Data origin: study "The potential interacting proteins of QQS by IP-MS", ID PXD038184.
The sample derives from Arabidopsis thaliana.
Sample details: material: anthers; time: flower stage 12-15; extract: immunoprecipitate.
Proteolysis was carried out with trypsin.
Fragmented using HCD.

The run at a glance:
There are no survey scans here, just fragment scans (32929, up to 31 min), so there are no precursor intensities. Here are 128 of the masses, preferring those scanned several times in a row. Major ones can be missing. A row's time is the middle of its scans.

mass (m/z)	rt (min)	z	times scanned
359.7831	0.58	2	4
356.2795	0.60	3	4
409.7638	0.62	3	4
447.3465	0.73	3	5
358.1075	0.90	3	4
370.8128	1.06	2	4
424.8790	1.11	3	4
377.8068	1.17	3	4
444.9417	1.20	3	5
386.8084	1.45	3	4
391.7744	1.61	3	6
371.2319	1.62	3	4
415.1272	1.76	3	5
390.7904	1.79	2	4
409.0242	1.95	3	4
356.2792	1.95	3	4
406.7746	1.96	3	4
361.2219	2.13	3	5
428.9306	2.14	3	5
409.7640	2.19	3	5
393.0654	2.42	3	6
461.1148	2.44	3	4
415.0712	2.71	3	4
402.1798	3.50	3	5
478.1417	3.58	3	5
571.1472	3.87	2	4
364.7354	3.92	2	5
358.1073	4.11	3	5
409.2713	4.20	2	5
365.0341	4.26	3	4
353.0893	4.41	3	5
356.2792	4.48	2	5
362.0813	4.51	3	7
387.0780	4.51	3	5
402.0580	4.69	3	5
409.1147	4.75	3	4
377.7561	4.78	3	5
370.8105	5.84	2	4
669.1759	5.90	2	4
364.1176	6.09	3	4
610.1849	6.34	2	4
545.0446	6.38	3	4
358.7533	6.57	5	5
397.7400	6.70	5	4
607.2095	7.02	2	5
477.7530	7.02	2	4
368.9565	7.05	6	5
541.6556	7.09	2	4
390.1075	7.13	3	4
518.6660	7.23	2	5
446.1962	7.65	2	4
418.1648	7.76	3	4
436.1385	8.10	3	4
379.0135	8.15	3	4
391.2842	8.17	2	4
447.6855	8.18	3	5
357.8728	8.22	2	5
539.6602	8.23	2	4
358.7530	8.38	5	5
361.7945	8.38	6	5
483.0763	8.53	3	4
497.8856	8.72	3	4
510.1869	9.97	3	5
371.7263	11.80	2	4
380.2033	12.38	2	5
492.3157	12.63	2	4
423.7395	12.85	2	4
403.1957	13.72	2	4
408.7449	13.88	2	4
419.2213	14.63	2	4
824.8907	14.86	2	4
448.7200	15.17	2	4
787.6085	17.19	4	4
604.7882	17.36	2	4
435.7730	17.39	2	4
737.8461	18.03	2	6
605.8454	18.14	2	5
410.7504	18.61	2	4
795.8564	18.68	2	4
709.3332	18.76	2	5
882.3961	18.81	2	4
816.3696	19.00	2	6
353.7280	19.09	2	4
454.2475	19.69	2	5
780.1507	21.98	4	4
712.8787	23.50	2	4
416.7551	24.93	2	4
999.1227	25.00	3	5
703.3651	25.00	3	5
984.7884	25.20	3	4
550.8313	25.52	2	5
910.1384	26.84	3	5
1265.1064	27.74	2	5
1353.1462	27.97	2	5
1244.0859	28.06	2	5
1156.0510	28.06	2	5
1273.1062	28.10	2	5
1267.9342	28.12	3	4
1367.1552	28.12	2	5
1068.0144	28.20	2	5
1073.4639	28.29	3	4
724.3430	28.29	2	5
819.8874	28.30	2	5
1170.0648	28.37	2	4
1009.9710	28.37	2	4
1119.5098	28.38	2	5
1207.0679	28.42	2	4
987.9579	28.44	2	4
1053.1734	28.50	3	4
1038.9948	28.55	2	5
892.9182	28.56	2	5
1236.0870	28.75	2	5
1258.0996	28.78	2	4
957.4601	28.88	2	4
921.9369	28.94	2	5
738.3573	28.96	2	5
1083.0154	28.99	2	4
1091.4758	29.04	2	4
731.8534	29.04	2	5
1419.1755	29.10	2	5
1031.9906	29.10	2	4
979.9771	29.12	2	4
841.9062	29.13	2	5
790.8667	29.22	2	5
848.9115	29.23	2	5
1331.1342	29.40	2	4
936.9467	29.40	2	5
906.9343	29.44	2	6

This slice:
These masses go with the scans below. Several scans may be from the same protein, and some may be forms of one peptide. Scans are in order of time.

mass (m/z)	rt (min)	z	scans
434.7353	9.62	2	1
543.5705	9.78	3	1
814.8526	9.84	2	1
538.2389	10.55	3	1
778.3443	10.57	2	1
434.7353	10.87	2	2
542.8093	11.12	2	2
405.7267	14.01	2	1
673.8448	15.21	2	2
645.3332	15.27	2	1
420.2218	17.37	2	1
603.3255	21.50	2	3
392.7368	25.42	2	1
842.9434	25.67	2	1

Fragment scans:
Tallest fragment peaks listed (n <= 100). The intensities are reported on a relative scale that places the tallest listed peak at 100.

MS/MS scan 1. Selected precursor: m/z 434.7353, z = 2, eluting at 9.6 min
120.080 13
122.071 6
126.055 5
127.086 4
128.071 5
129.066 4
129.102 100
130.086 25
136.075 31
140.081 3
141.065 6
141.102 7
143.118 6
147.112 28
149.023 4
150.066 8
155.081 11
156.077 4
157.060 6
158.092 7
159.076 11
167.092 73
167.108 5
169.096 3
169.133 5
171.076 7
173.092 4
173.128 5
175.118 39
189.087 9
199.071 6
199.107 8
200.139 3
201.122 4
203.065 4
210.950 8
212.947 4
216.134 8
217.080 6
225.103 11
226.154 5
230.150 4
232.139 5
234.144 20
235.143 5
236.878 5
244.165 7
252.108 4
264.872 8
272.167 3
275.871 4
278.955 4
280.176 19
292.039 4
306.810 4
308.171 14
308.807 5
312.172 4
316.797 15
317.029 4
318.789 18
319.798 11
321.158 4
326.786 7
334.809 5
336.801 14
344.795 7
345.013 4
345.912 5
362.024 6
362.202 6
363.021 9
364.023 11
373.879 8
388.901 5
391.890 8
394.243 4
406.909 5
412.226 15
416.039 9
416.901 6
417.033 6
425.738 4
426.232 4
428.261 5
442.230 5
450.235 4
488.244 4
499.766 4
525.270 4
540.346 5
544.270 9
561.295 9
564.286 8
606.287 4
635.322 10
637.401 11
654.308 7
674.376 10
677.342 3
First choice: H[Carbamidomethyl]IQAGASK [45%]; [Carbamidomethyl]-HIQAGASK [40%]
Same sequence; the site is what is uncertain.
From: Glyceraldehyde-3-phosphate dehydrogenase GAPB, chloroplastic (GAPB, P25857)
What each peak is, assuming the first: 129.102 -> y1-H2O | 167.092 -> a1 | 147.112 -> y1 | 130.086 -> y1-NH3 | 234.144 -> y2 | 280.176 -> a2 | 308.171 -> b2 | 635.322 -> b6 | 674.376 -> y7 | 561.295 -> y6 | 544.270 -> y6-NH3 | 564.286 -> b5 | 216.134 -> y2-H2O | 362.202 -> y4 | 173.092 -> y4-NH3^2

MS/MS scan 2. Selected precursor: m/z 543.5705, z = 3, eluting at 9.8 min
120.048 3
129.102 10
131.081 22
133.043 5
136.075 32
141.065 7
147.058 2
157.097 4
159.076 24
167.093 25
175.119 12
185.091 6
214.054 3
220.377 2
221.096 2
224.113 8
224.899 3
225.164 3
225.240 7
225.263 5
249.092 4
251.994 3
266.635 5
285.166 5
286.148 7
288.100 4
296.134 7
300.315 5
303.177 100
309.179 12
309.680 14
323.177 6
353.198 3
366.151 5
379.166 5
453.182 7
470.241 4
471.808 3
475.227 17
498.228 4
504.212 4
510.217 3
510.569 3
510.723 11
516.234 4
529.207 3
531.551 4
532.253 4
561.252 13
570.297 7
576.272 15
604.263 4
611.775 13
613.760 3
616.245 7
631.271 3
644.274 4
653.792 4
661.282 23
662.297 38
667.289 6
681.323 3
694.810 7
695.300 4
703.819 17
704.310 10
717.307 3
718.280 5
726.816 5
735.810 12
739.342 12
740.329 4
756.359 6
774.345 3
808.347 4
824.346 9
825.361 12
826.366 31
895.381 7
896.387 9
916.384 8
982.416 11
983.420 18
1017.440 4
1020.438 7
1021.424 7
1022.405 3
First choice: GTM[Oxidation]TTTH[Carbamidomethyl]SYTGDQR [90%]
From: Glyceraldehyde-3-phosphate dehydrogenase GAPB, chloroplastic (GAPB, P25857) (or a close relative)
What each peak is: 303.177 -> y2 | 662.297 -> y11^2 | 136.075 -> Imm-Y | 826.366 -> y7 | 159.076 -> b2 | 131.081 -> a2 | 475.227 -> y4 | 703.819 -> y12-CH4SO^2 | 576.272 -> y5 | 561.252 -> y9^2 | 611.775 -> y10^2 | 739.342 -> y6 | 175.119 -> y1 | 735.810 -> y12^2 | 510.723 -> y8^2 | 286.148 -> y2-NH3 | 141.065 -> b2-H2O | 1020.438 -> y8 | 296.134 -> int(TH[Carbamidomethyl]) | 726.816 -> y12-H2O^2 | 285.166 -> y2-H2O | 808.347 -> y7-H2O | 288.100 -> b3-H2O | 653.792 -> y11-NH3^2 | 249.092 -> int(TM[Oxidation]) | 498.228 -> int(TTTH[Carbamidomethyl]) | 221.096 -> int(TM[Oxidation]-CO)

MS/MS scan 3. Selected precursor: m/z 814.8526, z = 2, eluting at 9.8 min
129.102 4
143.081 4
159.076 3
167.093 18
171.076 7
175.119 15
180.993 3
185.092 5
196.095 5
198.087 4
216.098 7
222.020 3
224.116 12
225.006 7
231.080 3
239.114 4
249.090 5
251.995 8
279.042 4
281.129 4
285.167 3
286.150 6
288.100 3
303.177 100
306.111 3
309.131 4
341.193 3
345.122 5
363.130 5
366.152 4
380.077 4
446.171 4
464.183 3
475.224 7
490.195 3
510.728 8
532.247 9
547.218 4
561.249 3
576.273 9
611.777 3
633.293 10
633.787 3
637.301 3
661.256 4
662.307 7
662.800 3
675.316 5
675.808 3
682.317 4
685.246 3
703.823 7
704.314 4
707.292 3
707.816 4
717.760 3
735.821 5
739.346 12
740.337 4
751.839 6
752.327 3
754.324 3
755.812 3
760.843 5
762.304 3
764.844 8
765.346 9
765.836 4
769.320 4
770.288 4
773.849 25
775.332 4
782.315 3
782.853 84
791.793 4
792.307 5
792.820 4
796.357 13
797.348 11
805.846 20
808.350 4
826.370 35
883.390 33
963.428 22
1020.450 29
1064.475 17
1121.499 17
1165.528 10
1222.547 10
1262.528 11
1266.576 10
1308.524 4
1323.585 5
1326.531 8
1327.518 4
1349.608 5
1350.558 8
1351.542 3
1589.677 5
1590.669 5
First choice: not identified

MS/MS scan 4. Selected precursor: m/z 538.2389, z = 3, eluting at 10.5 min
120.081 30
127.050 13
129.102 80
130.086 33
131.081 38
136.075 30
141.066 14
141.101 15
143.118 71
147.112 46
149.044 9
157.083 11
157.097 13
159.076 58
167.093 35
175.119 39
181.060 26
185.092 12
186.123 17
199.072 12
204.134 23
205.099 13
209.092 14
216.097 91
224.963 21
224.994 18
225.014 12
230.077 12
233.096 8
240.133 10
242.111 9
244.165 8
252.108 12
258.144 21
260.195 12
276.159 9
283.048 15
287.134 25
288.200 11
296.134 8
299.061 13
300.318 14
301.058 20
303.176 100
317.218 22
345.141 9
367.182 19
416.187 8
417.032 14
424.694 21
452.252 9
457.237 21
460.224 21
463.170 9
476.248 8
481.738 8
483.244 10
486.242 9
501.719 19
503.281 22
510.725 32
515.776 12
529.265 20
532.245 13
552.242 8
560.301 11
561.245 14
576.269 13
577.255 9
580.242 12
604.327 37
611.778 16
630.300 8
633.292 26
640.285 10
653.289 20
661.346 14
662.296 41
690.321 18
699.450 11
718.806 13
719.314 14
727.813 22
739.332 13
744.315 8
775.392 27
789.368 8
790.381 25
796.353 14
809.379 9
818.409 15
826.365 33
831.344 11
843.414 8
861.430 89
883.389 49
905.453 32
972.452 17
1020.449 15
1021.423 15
Compared with scan 2, this peptide measures about 15.99 Da lighter. Recurring here: that scan's b2, y1, y2, y8, y8^2, y9^2, y10^2 and y11^2. Moved by the same mass, divided by the ion's charge: that scan's y12^2 to 727.813.
First choice: GTMTTTHSYTGD[Carbamidomethyl]QR [70%]
From: Glyceraldehyde-3-phosphate dehydrogenase GAPB, chloroplastic (GAPB, P25857) (or a close relative), if the peptide is right
What each peak is: 303.176 -> y2 | 159.076 -> b2 | 883.389 -> y7 | 662.296 -> y11^2 | 175.119 -> y1 | 131.081 -> a2 | 510.725 -> y8^2 | 136.075 -> Imm-Y | 633.292 -> y5 | 727.813 -> y12^2 | 653.289 -> y11-H2O^2 | 501.719 -> y8-H2O^2 | 611.778 -> y10^2 | 1020.449 -> y8 | 796.353 -> y6 | 561.245 -> y9^2 | 141.066 -> b2-H2O | 718.806 -> y12-H2O^2 | 532.245 -> y4 | 552.242 -> y9-H2O^2

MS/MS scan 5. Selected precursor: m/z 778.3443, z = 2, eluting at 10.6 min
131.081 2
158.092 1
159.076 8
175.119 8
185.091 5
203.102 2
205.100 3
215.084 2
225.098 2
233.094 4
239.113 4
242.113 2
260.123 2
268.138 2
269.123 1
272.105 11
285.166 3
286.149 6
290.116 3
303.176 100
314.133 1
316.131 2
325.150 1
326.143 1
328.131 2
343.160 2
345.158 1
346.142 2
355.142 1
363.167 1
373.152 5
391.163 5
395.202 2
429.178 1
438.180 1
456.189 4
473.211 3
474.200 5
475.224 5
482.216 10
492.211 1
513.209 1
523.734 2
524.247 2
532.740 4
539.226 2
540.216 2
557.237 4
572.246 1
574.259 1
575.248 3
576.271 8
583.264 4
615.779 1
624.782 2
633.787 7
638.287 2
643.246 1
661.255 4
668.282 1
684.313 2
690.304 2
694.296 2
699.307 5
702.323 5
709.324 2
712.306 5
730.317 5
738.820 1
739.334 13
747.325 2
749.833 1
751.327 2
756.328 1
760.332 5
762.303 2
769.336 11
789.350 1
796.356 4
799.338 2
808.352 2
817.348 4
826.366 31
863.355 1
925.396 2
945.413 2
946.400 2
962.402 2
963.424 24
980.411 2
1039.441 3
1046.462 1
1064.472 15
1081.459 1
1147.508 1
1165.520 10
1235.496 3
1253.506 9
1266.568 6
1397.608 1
Compared with scan 2, the neutral mass is about 73.02 Da lighter. The peaks in common include that scan's b2, y1, y2, y4, y5, y6 and y7. Shifted by that mass, divided by the ion's charge: that scan's y12^2 to 699.307.
First choice: GTMTTTHSYTGDQR [99%]
From: Glyceraldehyde-3-phosphate dehydrogenase GAPB, chloroplastic (GAPB, P25857) (or a close relative)
What each peak is: 303.176 -> y2 | 826.366 -> y7 | 963.424 -> y8 | 1064.472 -> y9 | 739.334 -> y6 | 272.105 -> b3-H2O | 769.336 -> prec-H2O^2 | 1165.520 -> y10 | 482.216 -> y8^2 | 1253.506 -> b12 | 576.271 -> y5 | 175.119 -> y1 | 159.076 -> b2 | 633.787 -> y11^2 | 286.149 -> y2-NH3 | 1266.568 -> y11 | 185.091 -> int(TT-H2O) | 391.163 -> b4 | 475.224 -> y4 | 373.152 -> b4-H2O | 702.323 -> a7 | 712.306 -> b7-H2O | 730.317 -> b7 | 699.307 -> y12^2 | 474.200 -> b5-H2O | 233.094 -> int(TM) | 532.740 -> y9^2 | 583.264 -> y10^2 | 817.348 -> b8 | 239.113 -> int(TH) | 575.248 -> b6-H2O | 285.166 -> y2-H2O | 473.211 -> y8-H2O^2 | 290.116 -> b3 | 1235.496 -> b12-H2O | 205.100 -> int(TM-CO) | 215.084 -> int(TM-H2O) | 131.081 -> a2 | 523.734 -> y9-H2O^2 | 799.338 -> b8-H2O | 225.098 -> int(HS) | 962.402 -> b9-H2O | 624.782 -> y11-H2O^2 | 946.400 -> y8-NH3 | 690.304 -> y12-H2O^2 | 808.352 -> y7-H2O | 945.413 -> y8-H2O | 980.411 -> b9 | 203.102 -> int(TT) | 158.092 -> y1-NH3 | 1046.462 -> y9-H2O | 326.143 -> int(THS) | 574.259 -> y10-H2O^2 | 749.833 -> y13^2 | 1397.608 -> y12 | 789.350 -> a8 | 1081.459 -> b10 | 363.167 -> a4 | 492.211 -> b5 | 1147.508 -> y10-H2O

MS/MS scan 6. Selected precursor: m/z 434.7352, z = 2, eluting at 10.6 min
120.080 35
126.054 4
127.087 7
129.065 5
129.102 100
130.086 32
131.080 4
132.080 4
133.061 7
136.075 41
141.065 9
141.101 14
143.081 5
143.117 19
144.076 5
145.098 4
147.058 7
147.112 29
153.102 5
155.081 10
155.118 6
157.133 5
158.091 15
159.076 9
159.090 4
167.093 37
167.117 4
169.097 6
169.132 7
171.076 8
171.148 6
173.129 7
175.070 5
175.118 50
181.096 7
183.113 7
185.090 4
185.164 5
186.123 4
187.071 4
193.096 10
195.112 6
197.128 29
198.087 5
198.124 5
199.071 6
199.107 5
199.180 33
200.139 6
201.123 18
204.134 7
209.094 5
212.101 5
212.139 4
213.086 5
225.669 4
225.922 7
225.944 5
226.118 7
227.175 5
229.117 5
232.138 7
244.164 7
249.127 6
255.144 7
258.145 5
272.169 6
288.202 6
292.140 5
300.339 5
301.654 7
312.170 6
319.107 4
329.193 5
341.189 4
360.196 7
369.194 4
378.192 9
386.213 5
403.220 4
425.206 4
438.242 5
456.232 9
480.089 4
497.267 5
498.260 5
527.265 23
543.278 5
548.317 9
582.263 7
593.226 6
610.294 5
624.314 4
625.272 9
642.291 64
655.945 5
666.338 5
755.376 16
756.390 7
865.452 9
First choice: LLDASH[Carbamidomethyl]R [75%]
From: Glyceraldehyde-3-phosphate dehydrogenase GAPB, chloroplastic (GAPB, P25857) (or a close relative), if the peptide is right
What each peak is: 642.291 -> y5 | 175.118 -> y1 | 199.180 -> a2 | 527.265 -> y4 | 755.376 -> y6 | 158.091 -> y1-NH3 | 378.192 -> y6^2 | 456.232 -> y3 | 625.272 -> y5-NH3 | 227.175 -> b2 | 369.194 -> y2

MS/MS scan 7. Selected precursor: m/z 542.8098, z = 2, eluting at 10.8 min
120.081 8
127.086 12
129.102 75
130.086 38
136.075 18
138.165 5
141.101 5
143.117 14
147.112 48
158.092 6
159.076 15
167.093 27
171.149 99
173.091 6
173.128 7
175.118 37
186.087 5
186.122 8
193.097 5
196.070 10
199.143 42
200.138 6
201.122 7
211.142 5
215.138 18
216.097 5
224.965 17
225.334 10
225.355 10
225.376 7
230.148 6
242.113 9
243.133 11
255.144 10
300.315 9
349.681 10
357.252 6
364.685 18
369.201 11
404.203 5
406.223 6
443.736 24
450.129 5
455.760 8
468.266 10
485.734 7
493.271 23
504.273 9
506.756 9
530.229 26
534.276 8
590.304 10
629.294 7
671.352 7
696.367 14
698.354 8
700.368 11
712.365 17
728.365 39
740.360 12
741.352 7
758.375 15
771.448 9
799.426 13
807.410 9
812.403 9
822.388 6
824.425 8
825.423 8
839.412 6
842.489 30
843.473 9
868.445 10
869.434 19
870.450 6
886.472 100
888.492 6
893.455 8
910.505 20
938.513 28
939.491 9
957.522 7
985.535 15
First choice: VVSNRD[Carbamidomethyl]PLK [60%]
From: Glyceraldehyde-3-phosphate dehydrogenase GAPB, chloroplastic (GAPB, P25857), if the peptide is right
What each peak is: 886.472 -> y7 | 171.149 -> a2 | 129.102 -> y1-H2O | 147.112 -> y1 | 199.143 -> b2 | 728.365 -> b6 | 130.086 -> y1-NH3 | 938.513 -> b8 | 530.229 -> int(SNRD[Carbamidomethyl]) | 443.736 -> y7^2 | 493.271 -> y8^2 | 910.505 -> a8 | 869.434 -> y7-NH3 | 364.685 -> b6^2 | 985.535 -> y8 | 700.368 -> a6 | 807.410 -> b7-H2O | 825.423 -> b7 | 357.252 -> y3 | 404.203 -> b7-H2O^2 | 211.142 -> int(PL)

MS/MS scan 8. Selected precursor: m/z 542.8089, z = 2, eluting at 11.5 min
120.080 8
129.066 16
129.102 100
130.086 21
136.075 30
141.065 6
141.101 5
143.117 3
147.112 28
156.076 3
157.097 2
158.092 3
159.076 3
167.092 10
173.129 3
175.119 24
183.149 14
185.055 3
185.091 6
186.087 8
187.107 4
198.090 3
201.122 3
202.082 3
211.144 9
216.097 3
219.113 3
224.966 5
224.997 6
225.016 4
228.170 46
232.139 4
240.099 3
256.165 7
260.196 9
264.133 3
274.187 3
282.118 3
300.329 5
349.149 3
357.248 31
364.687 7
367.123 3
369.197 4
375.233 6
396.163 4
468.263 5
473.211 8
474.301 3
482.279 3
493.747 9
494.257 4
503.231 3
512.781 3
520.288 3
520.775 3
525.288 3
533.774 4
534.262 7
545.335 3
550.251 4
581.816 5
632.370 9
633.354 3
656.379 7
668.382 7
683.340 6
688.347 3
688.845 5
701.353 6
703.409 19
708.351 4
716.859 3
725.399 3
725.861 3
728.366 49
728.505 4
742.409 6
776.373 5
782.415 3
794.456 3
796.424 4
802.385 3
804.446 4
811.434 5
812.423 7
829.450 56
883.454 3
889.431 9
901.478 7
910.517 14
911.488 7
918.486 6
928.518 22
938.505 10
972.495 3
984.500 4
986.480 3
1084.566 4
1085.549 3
First choice: [Carbamidomethyl]-VVSNRDPLK [85%]
From: Glyceraldehyde-3-phosphate dehydrogenase GAPB, chloroplastic (GAPB, P25857)
What each peak is: 129.102 -> a1 | 829.450 -> y7 | 728.366 -> b6 | 228.170 -> a2 | 357.248 -> y3 | 147.112 -> y1 | 928.518 -> y8 | 130.086 -> y1-NH3 | 183.149 -> int(PL-CO) | 938.505 -> b8 | 260.196 -> y2 | 211.144 -> int(PL) | 473.211 -> int(SNRD) | 256.165 -> b2 | 812.423 -> y7-NH3 | 364.687 -> b6^2 | 911.488 -> y8-NH3 | 811.434 -> y7-H2O | 187.107 -> int(VS) | 202.082 -> int(SN) | 157.097 -> b1

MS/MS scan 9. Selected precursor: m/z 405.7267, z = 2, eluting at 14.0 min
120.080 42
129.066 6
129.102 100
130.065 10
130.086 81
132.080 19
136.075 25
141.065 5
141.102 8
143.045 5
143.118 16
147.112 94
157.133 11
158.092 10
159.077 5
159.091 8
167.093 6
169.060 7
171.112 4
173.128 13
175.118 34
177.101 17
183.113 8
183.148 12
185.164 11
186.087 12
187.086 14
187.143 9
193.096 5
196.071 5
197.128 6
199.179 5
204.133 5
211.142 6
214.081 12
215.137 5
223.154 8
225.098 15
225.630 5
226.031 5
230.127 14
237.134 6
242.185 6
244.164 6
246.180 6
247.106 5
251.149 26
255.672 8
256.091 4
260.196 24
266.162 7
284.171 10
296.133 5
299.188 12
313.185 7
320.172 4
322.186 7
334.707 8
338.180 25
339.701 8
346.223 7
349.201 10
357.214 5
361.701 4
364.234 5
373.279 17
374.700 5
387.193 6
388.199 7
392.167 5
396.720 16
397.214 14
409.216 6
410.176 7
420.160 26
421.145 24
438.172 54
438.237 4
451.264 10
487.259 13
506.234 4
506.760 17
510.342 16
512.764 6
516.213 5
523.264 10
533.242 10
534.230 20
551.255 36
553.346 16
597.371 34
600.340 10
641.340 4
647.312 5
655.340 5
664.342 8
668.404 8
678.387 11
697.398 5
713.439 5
First choice: [Formyl]-NASHLLK [85%]
From: Glyceraldehyde-3-phosphate dehydrogenase GAPB, chloroplastic (GAPB, P25857)
What each peak is: 129.102 -> y1-H2O | 147.112 -> y1 | 130.086 -> y1-NH3 | 438.172 -> b4 | 551.255 -> b5 | 597.371 -> y5 | 251.149 -> int(HL) | 420.160 -> b4-H2O | 338.180 -> int(SHL) | 260.196 -> y2 | 421.145 -> b4-NH3 | 534.230 -> b5-NH3 | 373.279 -> y3 | 510.342 -> y4 | 396.720 -> prec-H2O^2 | 225.098 -> int(SH) | 397.214 -> prec-NH3^2 | 214.081 -> b2 | 299.188 -> y5^2 | 186.087 -> a2 | 533.242 -> b5-H2O | 523.264 -> a5 | 451.264 -> int(SHLL) | 223.154 -> int(HL-CO) | 334.707 -> y6^2 | 664.342 -> b6 | 255.672 -> y4^2 | 668.404 -> y6 | 410.176 -> a4 | 409.216 -> int(ASHL) | 242.185 -> y2-H2O | 141.065 -> int(AS-H2O) | 296.133 -> int(ASH) | 364.234 -> int(HLL) | 159.077 -> int(AS) | 196.071 -> b2-H2O | 647.312 -> b6-NH3 | 143.045 -> b1 | 320.172 -> int(SHL-H2O)

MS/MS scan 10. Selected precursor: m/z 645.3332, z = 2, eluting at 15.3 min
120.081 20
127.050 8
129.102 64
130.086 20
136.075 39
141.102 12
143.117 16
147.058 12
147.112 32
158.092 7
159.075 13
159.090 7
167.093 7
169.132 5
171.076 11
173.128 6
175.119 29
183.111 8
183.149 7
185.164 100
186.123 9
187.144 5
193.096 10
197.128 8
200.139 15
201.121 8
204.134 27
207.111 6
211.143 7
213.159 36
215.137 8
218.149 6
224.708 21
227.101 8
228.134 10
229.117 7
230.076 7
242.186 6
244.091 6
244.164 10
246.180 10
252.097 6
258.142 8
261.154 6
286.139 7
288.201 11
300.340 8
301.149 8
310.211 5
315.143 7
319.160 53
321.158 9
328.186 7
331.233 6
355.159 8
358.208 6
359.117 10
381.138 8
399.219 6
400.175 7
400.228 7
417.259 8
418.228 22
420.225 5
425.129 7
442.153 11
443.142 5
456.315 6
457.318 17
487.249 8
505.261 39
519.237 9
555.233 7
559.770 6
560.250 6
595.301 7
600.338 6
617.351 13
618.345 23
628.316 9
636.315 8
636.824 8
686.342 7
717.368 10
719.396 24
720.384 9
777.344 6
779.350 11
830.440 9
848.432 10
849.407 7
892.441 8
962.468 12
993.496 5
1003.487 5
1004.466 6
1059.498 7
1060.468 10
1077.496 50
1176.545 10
First choice: IVDNETISVDGK [99%]
From: Glyceraldehyde-3-phosphate dehydrogenase GAPB, chloroplastic (GAPB, P25857)
What each peak is: 185.164 -> a2 | 129.102 -> y1-H2O | 319.160 -> y3 | 1077.496 -> y10 | 505.261 -> y5 | 213.159 -> b2 | 147.112 -> y1 | 204.134 -> y2 | 719.396 -> y7 | 618.345 -> y6 | 418.228 -> y4 | 130.086 -> y1-NH3 | 962.468 -> y9 | 848.432 -> y8 | 1060.468 -> y10-NH3 | 359.117 -> int(DNE) | 186.123 -> y2-H2O | 301.149 -> y3-H2O | 183.111 -> int(IS-H2O) | 636.824 -> prec-NH3^2 | 197.128 -> int(TI-H2O) | 487.249 -> y5-H2O | 201.121 -> int(IS) | 215.137 -> int(TI) | 230.076 -> int(DN) | 328.186 -> b3 | 1059.498 -> y10-H2O | 173.128 -> int(IS-CO) | 600.338 -> y6-H2O | 244.091 -> int(NE) | 187.144 -> int(TI-CO)

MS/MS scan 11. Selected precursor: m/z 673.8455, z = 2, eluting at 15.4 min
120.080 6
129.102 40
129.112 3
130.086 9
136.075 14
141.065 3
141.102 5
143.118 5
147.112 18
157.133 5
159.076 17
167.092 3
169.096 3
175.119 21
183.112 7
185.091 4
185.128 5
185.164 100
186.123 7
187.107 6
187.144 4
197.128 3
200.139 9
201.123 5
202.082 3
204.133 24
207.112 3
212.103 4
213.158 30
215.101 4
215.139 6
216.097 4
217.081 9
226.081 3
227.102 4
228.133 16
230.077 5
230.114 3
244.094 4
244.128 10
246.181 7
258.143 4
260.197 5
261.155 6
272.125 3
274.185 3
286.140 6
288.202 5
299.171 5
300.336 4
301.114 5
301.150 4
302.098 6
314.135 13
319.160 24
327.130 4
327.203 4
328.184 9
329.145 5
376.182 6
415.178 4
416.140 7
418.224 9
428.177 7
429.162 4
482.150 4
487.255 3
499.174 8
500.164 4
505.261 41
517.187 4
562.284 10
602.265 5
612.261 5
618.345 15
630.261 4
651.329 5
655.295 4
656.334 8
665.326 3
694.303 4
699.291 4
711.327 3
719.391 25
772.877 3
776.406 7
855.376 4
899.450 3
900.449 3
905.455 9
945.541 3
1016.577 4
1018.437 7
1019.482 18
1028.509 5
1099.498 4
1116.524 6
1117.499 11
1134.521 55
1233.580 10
Against scan 10, the neutral mass is about 57.02 Da heavier. The peaks in common include that scan's b3, y1, y2, y3, y4, y5, y6 and y7. Shifted by that mass: scan 10's y8 to 905.455, y9 to 1019.482, y10 to 1134.521.
First choice: IVDNE[Carbamidomethyl]TISVDGK [75%]
From: Glyceraldehyde-3-phosphate dehydrogenase GAPB, chloroplastic (GAPB, P25857), if the peptide is right
What each peak is: 185.164 -> a2 | 1134.521 -> y10 | 505.261 -> y5 | 129.102 -> y1-H2O | 213.158 -> b2 | 719.391 -> y7 | 204.133 -> y2 | 319.160 -> y3 | 1019.482 -> y9 | 147.112 -> y1 | 618.345 -> y6 | 1117.499 -> y10-NH3 | 1233.580 -> y11 | 418.224 -> y4 | 130.086 -> y1-NH3 | 905.455 -> y8 | 328.184 -> b3 | 416.140 -> int(DNE[Carbamidomethyl]) | 186.123 -> y2-H2O | 183.112 -> int(IS-H2O) | 215.139 -> int(TI) | 1116.524 -> y10-H2O | 187.107 -> y2-NH3 | 201.123 -> int(IS) | 230.077 -> int(DN) | 1028.509 -> b9 | 329.145 -> int(VDN) | 301.114 -> int(NE[Carbamidomethyl]) | 301.150 -> y3-H2O | 215.101 -> int(VD) | 187.144 -> int(TI-CO) | 517.187 -> int(DNE[Carbamidomethyl]T) | 272.125 -> int(VDG) | 487.255 -> y5-H2O | 711.327 -> b6-H2O | 202.082 -> int(DN-CO) | 197.128 -> int(TI-H2O) | 665.326 -> prec-NH3^2

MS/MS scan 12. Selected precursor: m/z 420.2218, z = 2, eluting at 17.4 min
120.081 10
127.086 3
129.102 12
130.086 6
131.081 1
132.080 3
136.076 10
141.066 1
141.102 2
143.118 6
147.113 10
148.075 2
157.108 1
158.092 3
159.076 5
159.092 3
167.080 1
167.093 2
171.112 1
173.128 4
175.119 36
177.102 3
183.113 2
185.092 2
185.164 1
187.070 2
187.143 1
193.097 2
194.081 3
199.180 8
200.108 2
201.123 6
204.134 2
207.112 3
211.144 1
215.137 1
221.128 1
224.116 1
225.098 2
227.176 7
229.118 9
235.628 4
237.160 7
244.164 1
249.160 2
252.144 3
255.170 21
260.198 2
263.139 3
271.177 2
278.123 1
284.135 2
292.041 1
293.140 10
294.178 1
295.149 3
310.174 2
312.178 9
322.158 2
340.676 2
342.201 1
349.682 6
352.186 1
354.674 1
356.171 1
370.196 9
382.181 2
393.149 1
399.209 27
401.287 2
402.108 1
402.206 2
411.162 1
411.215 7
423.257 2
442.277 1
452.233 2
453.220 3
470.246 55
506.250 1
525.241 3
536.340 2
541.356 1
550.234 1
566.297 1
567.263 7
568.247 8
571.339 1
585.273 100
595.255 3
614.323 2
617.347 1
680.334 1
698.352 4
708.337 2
First choice: [Formyl]-LLDASHR [85%]
From: Glyceraldehyde-3-phosphate dehydrogenase GAPB, chloroplastic (GAPB, P25857) (or a close relative)
What each peak is: 585.273 -> y5 | 470.246 -> y4 | 175.119 -> y1 | 399.209 -> y3 | 255.170 -> b2 | 293.140 -> y5^2 | 370.196 -> b3 | 229.118 -> int(LD) | 312.178 -> y2 | 568.247 -> y5-NH3 | 567.263 -> y5-H2O | 227.176 -> a2 | 411.215 -> prec-H2O^2 | 237.160 -> b2-H2O | 349.682 -> y6^2 | 201.123 -> int(LD-CO) | 159.076 -> int(AS) | 235.628 -> y4^2 | 698.352 -> y6 | 158.092 -> y1-NH3 | 295.149 -> y2-NH3 | 453.220 -> y4-NH3 | 187.070 -> int(DA) | 452.233 -> y4-H2O | 284.135 -> y5-H2O^2 | 225.098 -> int(SH) | 340.676 -> y6-H2O^2 | 382.181 -> y3-NH3 | 131.081 -> int(AS-CO) | 352.186 -> b3-H2O | 141.066 -> int(AS-H2O) | 411.162 -> int(DASH) | 157.108 -> y1-H2O | 342.201 -> a3

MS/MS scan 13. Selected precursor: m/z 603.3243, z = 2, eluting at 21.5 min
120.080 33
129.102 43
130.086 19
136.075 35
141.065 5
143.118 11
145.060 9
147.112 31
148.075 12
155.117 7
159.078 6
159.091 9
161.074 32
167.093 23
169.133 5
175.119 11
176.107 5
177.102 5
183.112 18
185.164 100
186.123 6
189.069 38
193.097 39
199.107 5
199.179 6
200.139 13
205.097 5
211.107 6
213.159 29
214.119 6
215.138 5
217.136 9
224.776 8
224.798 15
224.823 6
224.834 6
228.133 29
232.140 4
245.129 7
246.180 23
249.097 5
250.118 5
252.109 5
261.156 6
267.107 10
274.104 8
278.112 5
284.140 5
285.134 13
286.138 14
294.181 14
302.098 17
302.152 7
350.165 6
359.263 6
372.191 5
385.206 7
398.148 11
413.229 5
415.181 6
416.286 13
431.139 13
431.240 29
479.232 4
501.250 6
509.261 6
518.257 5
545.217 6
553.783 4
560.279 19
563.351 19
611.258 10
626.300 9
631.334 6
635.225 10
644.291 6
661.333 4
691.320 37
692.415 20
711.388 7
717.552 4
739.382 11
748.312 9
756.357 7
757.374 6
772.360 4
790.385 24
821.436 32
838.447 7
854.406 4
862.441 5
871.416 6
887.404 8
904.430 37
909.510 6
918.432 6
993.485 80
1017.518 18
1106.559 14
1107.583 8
First choice: VLD[Carbamidomethyl]EEFGIVK [90%]
From: Glyceraldehyde-3-phosphate dehydrogenase GAPB, chloroplastic (GAPB, P25857)
What each peak is: 185.164 -> a2 | 993.485 -> y8 | 129.102 -> y1-H2O | 120.080 -> Imm-F | 821.436 -> y7 | 147.112 -> y1 | 213.159 -> b2 | 246.180 -> y2 | 130.086 -> y1-NH3 | 563.351 -> y5 | 1106.559 -> y9 | 416.286 -> y4 | 431.139 -> int(D[Carbamidomethyl]EE) | 385.206 -> b3 | 359.263 -> y3 | 415.181 -> int(LD[Carbamidomethyl]E) | 553.783 -> y9^2

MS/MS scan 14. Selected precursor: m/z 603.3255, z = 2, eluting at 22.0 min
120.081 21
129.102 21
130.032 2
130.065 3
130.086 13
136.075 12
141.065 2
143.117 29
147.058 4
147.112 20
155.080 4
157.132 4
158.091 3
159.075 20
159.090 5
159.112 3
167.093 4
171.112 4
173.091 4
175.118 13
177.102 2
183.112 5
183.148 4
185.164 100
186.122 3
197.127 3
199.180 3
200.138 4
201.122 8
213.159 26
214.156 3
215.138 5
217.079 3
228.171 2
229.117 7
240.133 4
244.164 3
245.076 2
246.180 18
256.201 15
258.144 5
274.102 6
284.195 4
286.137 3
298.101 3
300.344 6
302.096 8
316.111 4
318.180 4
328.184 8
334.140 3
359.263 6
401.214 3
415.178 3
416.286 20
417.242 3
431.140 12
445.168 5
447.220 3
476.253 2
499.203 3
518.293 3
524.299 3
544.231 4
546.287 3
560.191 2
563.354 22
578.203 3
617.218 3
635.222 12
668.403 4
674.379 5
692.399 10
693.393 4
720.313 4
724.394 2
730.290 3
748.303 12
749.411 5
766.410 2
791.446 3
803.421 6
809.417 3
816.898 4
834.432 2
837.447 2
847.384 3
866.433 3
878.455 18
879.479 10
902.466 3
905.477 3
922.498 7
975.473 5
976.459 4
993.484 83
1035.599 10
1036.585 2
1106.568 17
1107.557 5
The same precursor as scan 13 and at about the same time. A modification may sit on another residue here, which would move the fragments between the two sites. The peaks in common include that scan's b2, y1, y2, y3, y4, y5, y8 and y9.
First choice: VLDE[Carbamidomethyl]EFGIVK [60%]; VLDEE[Carbamidomethyl]FGIVK [15%]
Same sequence; the site is what is uncertain.
From: Glyceraldehyde-3-phosphate dehydrogenase GAPB, chloroplastic (GAPB, P25857), if the peptide is right
What each peak is, assuming the first: 185.164 -> a2 | 993.484 -> y8 | 143.117 -> int(GI-CO) | 213.159 -> b2 | 563.354 -> y5 | 120.081 -> Imm-F | 129.102 -> y1-H2O | 416.286 -> y4 | 147.112 -> y1 | 878.455 -> y7 | 246.180 -> y2 | 1106.568 -> y9 | 130.086 -> y1-NH3 | 431.140 -> int(DE[Carbamidomethyl]E) | 692.399 -> y6 | 302.096 -> int(DE[Carbamidomethyl]) | 328.184 -> b3 | 201.122 -> int(LD-CO) | 229.117 -> int(LD) | 274.102 -> int(DE[Carbamidomethyl]-CO) | 359.263 -> y3 | 674.379 -> y6-H2O | 975.473 -> y8-H2O | 318.180 -> int(FGI) | 316.111 -> int(E[Carbamidomethyl]E) | 171.112 -> int(GI) | 976.459 -> y8-NH3 | 847.384 -> b7 | 578.203 -> int(DE[Carbamidomethyl]EF) | 298.101 -> int(E[Carbamidomethyl]E-H2O) | 415.178 -> int(LDE[Carbamidomethyl]) | 447.220 -> int(EFGI) | 334.140 -> int(EFG) | 228.171 -> y2-H2O

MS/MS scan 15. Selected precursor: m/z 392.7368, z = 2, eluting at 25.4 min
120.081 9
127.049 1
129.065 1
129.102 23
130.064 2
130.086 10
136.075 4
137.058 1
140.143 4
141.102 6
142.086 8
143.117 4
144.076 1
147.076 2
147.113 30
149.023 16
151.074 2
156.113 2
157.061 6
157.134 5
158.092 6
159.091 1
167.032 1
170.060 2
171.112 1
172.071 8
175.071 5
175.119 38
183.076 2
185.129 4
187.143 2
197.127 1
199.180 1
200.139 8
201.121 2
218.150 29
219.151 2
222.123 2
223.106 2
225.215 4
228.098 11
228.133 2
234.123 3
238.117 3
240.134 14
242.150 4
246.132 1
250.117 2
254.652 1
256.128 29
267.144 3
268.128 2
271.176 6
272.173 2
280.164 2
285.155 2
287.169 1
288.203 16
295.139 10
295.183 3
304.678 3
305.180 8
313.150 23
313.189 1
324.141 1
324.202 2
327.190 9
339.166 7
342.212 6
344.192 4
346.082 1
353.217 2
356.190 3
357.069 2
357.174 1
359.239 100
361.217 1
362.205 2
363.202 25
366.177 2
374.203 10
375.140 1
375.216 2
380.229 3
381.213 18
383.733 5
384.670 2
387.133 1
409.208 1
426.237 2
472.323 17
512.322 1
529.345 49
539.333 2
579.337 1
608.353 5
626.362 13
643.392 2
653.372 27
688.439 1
First choice: [Formyl]-LNGIALR [90%]
From: Glyceraldehyde-3-phosphate dehydrogenase GAPB, chloroplastic (GAPB, P25857) (or a close relative)
What each peak is: 359.239 -> y3 | 529.345 -> y5 | 175.119 -> y1 | 256.128 -> b2 | 313.150 -> b3 | 472.323 -> y4 | 288.203 -> y2 | 626.362 -> y6-NH3 | 295.139 -> b3-H2O | 172.071 -> int(NG) | 142.086 -> b1 | 342.212 -> y3-NH3 | 271.176 -> y2-NH3 | 158.092 -> y1-NH3 | 157.134 -> int(IA-CO) | 383.733 -> prec-H2O^2 | 143.117 -> int(GI-CO) | 185.129 -> int(IA) | 242.150 -> int(GIA) | 356.190 -> int(NGIA) | 238.117 -> b2-H2O | 285.155 -> a3 | 228.133 -> a2 | 643.392 -> y6 | 426.237 -> b4 | 409.208 -> b4-NH3 | 171.112 -> int(GI) | 144.076 -> int(NG-CO) | 512.322 -> y5-NH3

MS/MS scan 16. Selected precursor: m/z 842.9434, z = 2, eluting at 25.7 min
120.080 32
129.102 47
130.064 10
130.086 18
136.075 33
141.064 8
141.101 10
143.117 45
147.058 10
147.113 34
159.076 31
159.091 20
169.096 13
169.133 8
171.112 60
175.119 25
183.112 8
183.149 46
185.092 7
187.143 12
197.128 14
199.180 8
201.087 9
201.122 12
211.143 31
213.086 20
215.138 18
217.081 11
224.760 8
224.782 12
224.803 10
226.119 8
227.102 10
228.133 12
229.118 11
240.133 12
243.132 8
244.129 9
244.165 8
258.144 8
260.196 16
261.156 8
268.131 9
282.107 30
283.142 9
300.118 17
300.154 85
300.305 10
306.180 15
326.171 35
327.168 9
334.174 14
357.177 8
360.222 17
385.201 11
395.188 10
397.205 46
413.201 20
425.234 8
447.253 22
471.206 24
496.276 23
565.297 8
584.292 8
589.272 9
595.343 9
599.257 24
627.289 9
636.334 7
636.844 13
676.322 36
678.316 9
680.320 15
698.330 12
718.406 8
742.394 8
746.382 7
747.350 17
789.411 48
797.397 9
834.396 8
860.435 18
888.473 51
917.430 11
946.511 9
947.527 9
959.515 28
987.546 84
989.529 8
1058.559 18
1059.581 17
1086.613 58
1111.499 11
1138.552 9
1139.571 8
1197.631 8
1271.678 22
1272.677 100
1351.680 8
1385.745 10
First choice: DSPLE[Carbamidomethyl]VVVLNDSGGVK [90%]
From: Glyceraldehyde-3-phosphate dehydrogenase GAPB, chloroplastic (GAPB, P25857)
What each peak is: 1272.677 -> y12 | 987.546 -> y10 | 1086.613 -> y11 | 888.473 -> y9 | 789.411 -> y8 | 129.102 -> y1-H2O | 397.205 -> int(PLE[Carbamidomethyl]) | 676.322 -> y7 | 147.113 -> y1 | 282.107 -> b3-H2O | 599.257 -> b5 | 496.276 -> int(PLE[Carbamidomethyl]V) | 447.253 -> y5 | 413.201 -> b4 | 130.086 -> y1-NH3 | 360.222 -> y4 | 300.118 -> b3 | 680.320 -> b6-H2O | 636.844 -> y12^2 | 698.330 -> b6 | 395.188 -> b4-H2O | 1385.745 -> y13 | 595.343 -> int(PLE[Carbamidomethyl]VV) | 797.397 -> b7

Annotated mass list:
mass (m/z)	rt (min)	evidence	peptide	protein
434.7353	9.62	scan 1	H[Carbamidomethyl]IQAGASK (site uncertain)	GAPB
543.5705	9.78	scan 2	GTM[Oxidation]TTTH[Carbamidomethyl]SYTGDQR	GAPB (or a close relative)
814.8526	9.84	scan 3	unassigned	-
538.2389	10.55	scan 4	GTMTTTHSYTGD[Carbamidomethyl]QR (uncertain)	GAPB (or a close relative), if the peptide is right
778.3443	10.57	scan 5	GTMTTTHSYTGDQR	GAPB (or a close relative)
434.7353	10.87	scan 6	LLDASH[Carbamidomethyl]R (uncertain)	GAPB (or a close relative), if the peptide is right
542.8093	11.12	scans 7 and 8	[Carbamidomethyl]-VVSNRDPLK	GAPB
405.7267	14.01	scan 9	[Formyl]-NASHLLK	GAPB
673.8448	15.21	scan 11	IVDNE[Carbamidomethyl]TISVDGK (uncertain)	GAPB, if the peptide is right
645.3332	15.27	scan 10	IVDNETISVDGK	GAPB
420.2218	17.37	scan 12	[Formyl]-LLDASHR	GAPB (or a close relative)
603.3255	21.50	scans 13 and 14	VLD[Carbamidomethyl]EEFGIVK	GAPB
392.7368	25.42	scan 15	[Formyl]-LNGIALR	GAPB (or a close relative)
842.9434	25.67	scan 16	DSPLE[Carbamidomethyl]VVVLNDSGGVK	GAPB

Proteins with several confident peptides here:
- Scans 1, 2, 5, 8, 9, 10, 12, 13, 15 and 16: 9 peptides of Glyceraldehyde-3-phosphate dehydrogenase GAPB, chloroplastic (GAPB, P25857). These scans cover residues 105-127, 141-152, 156-164, 191-198, 246-276 and 310-316 of its 447 residues. 3 of the peptides could also come from a close relative. Scans 4, 6, 7, 11 and 14 may belong here too.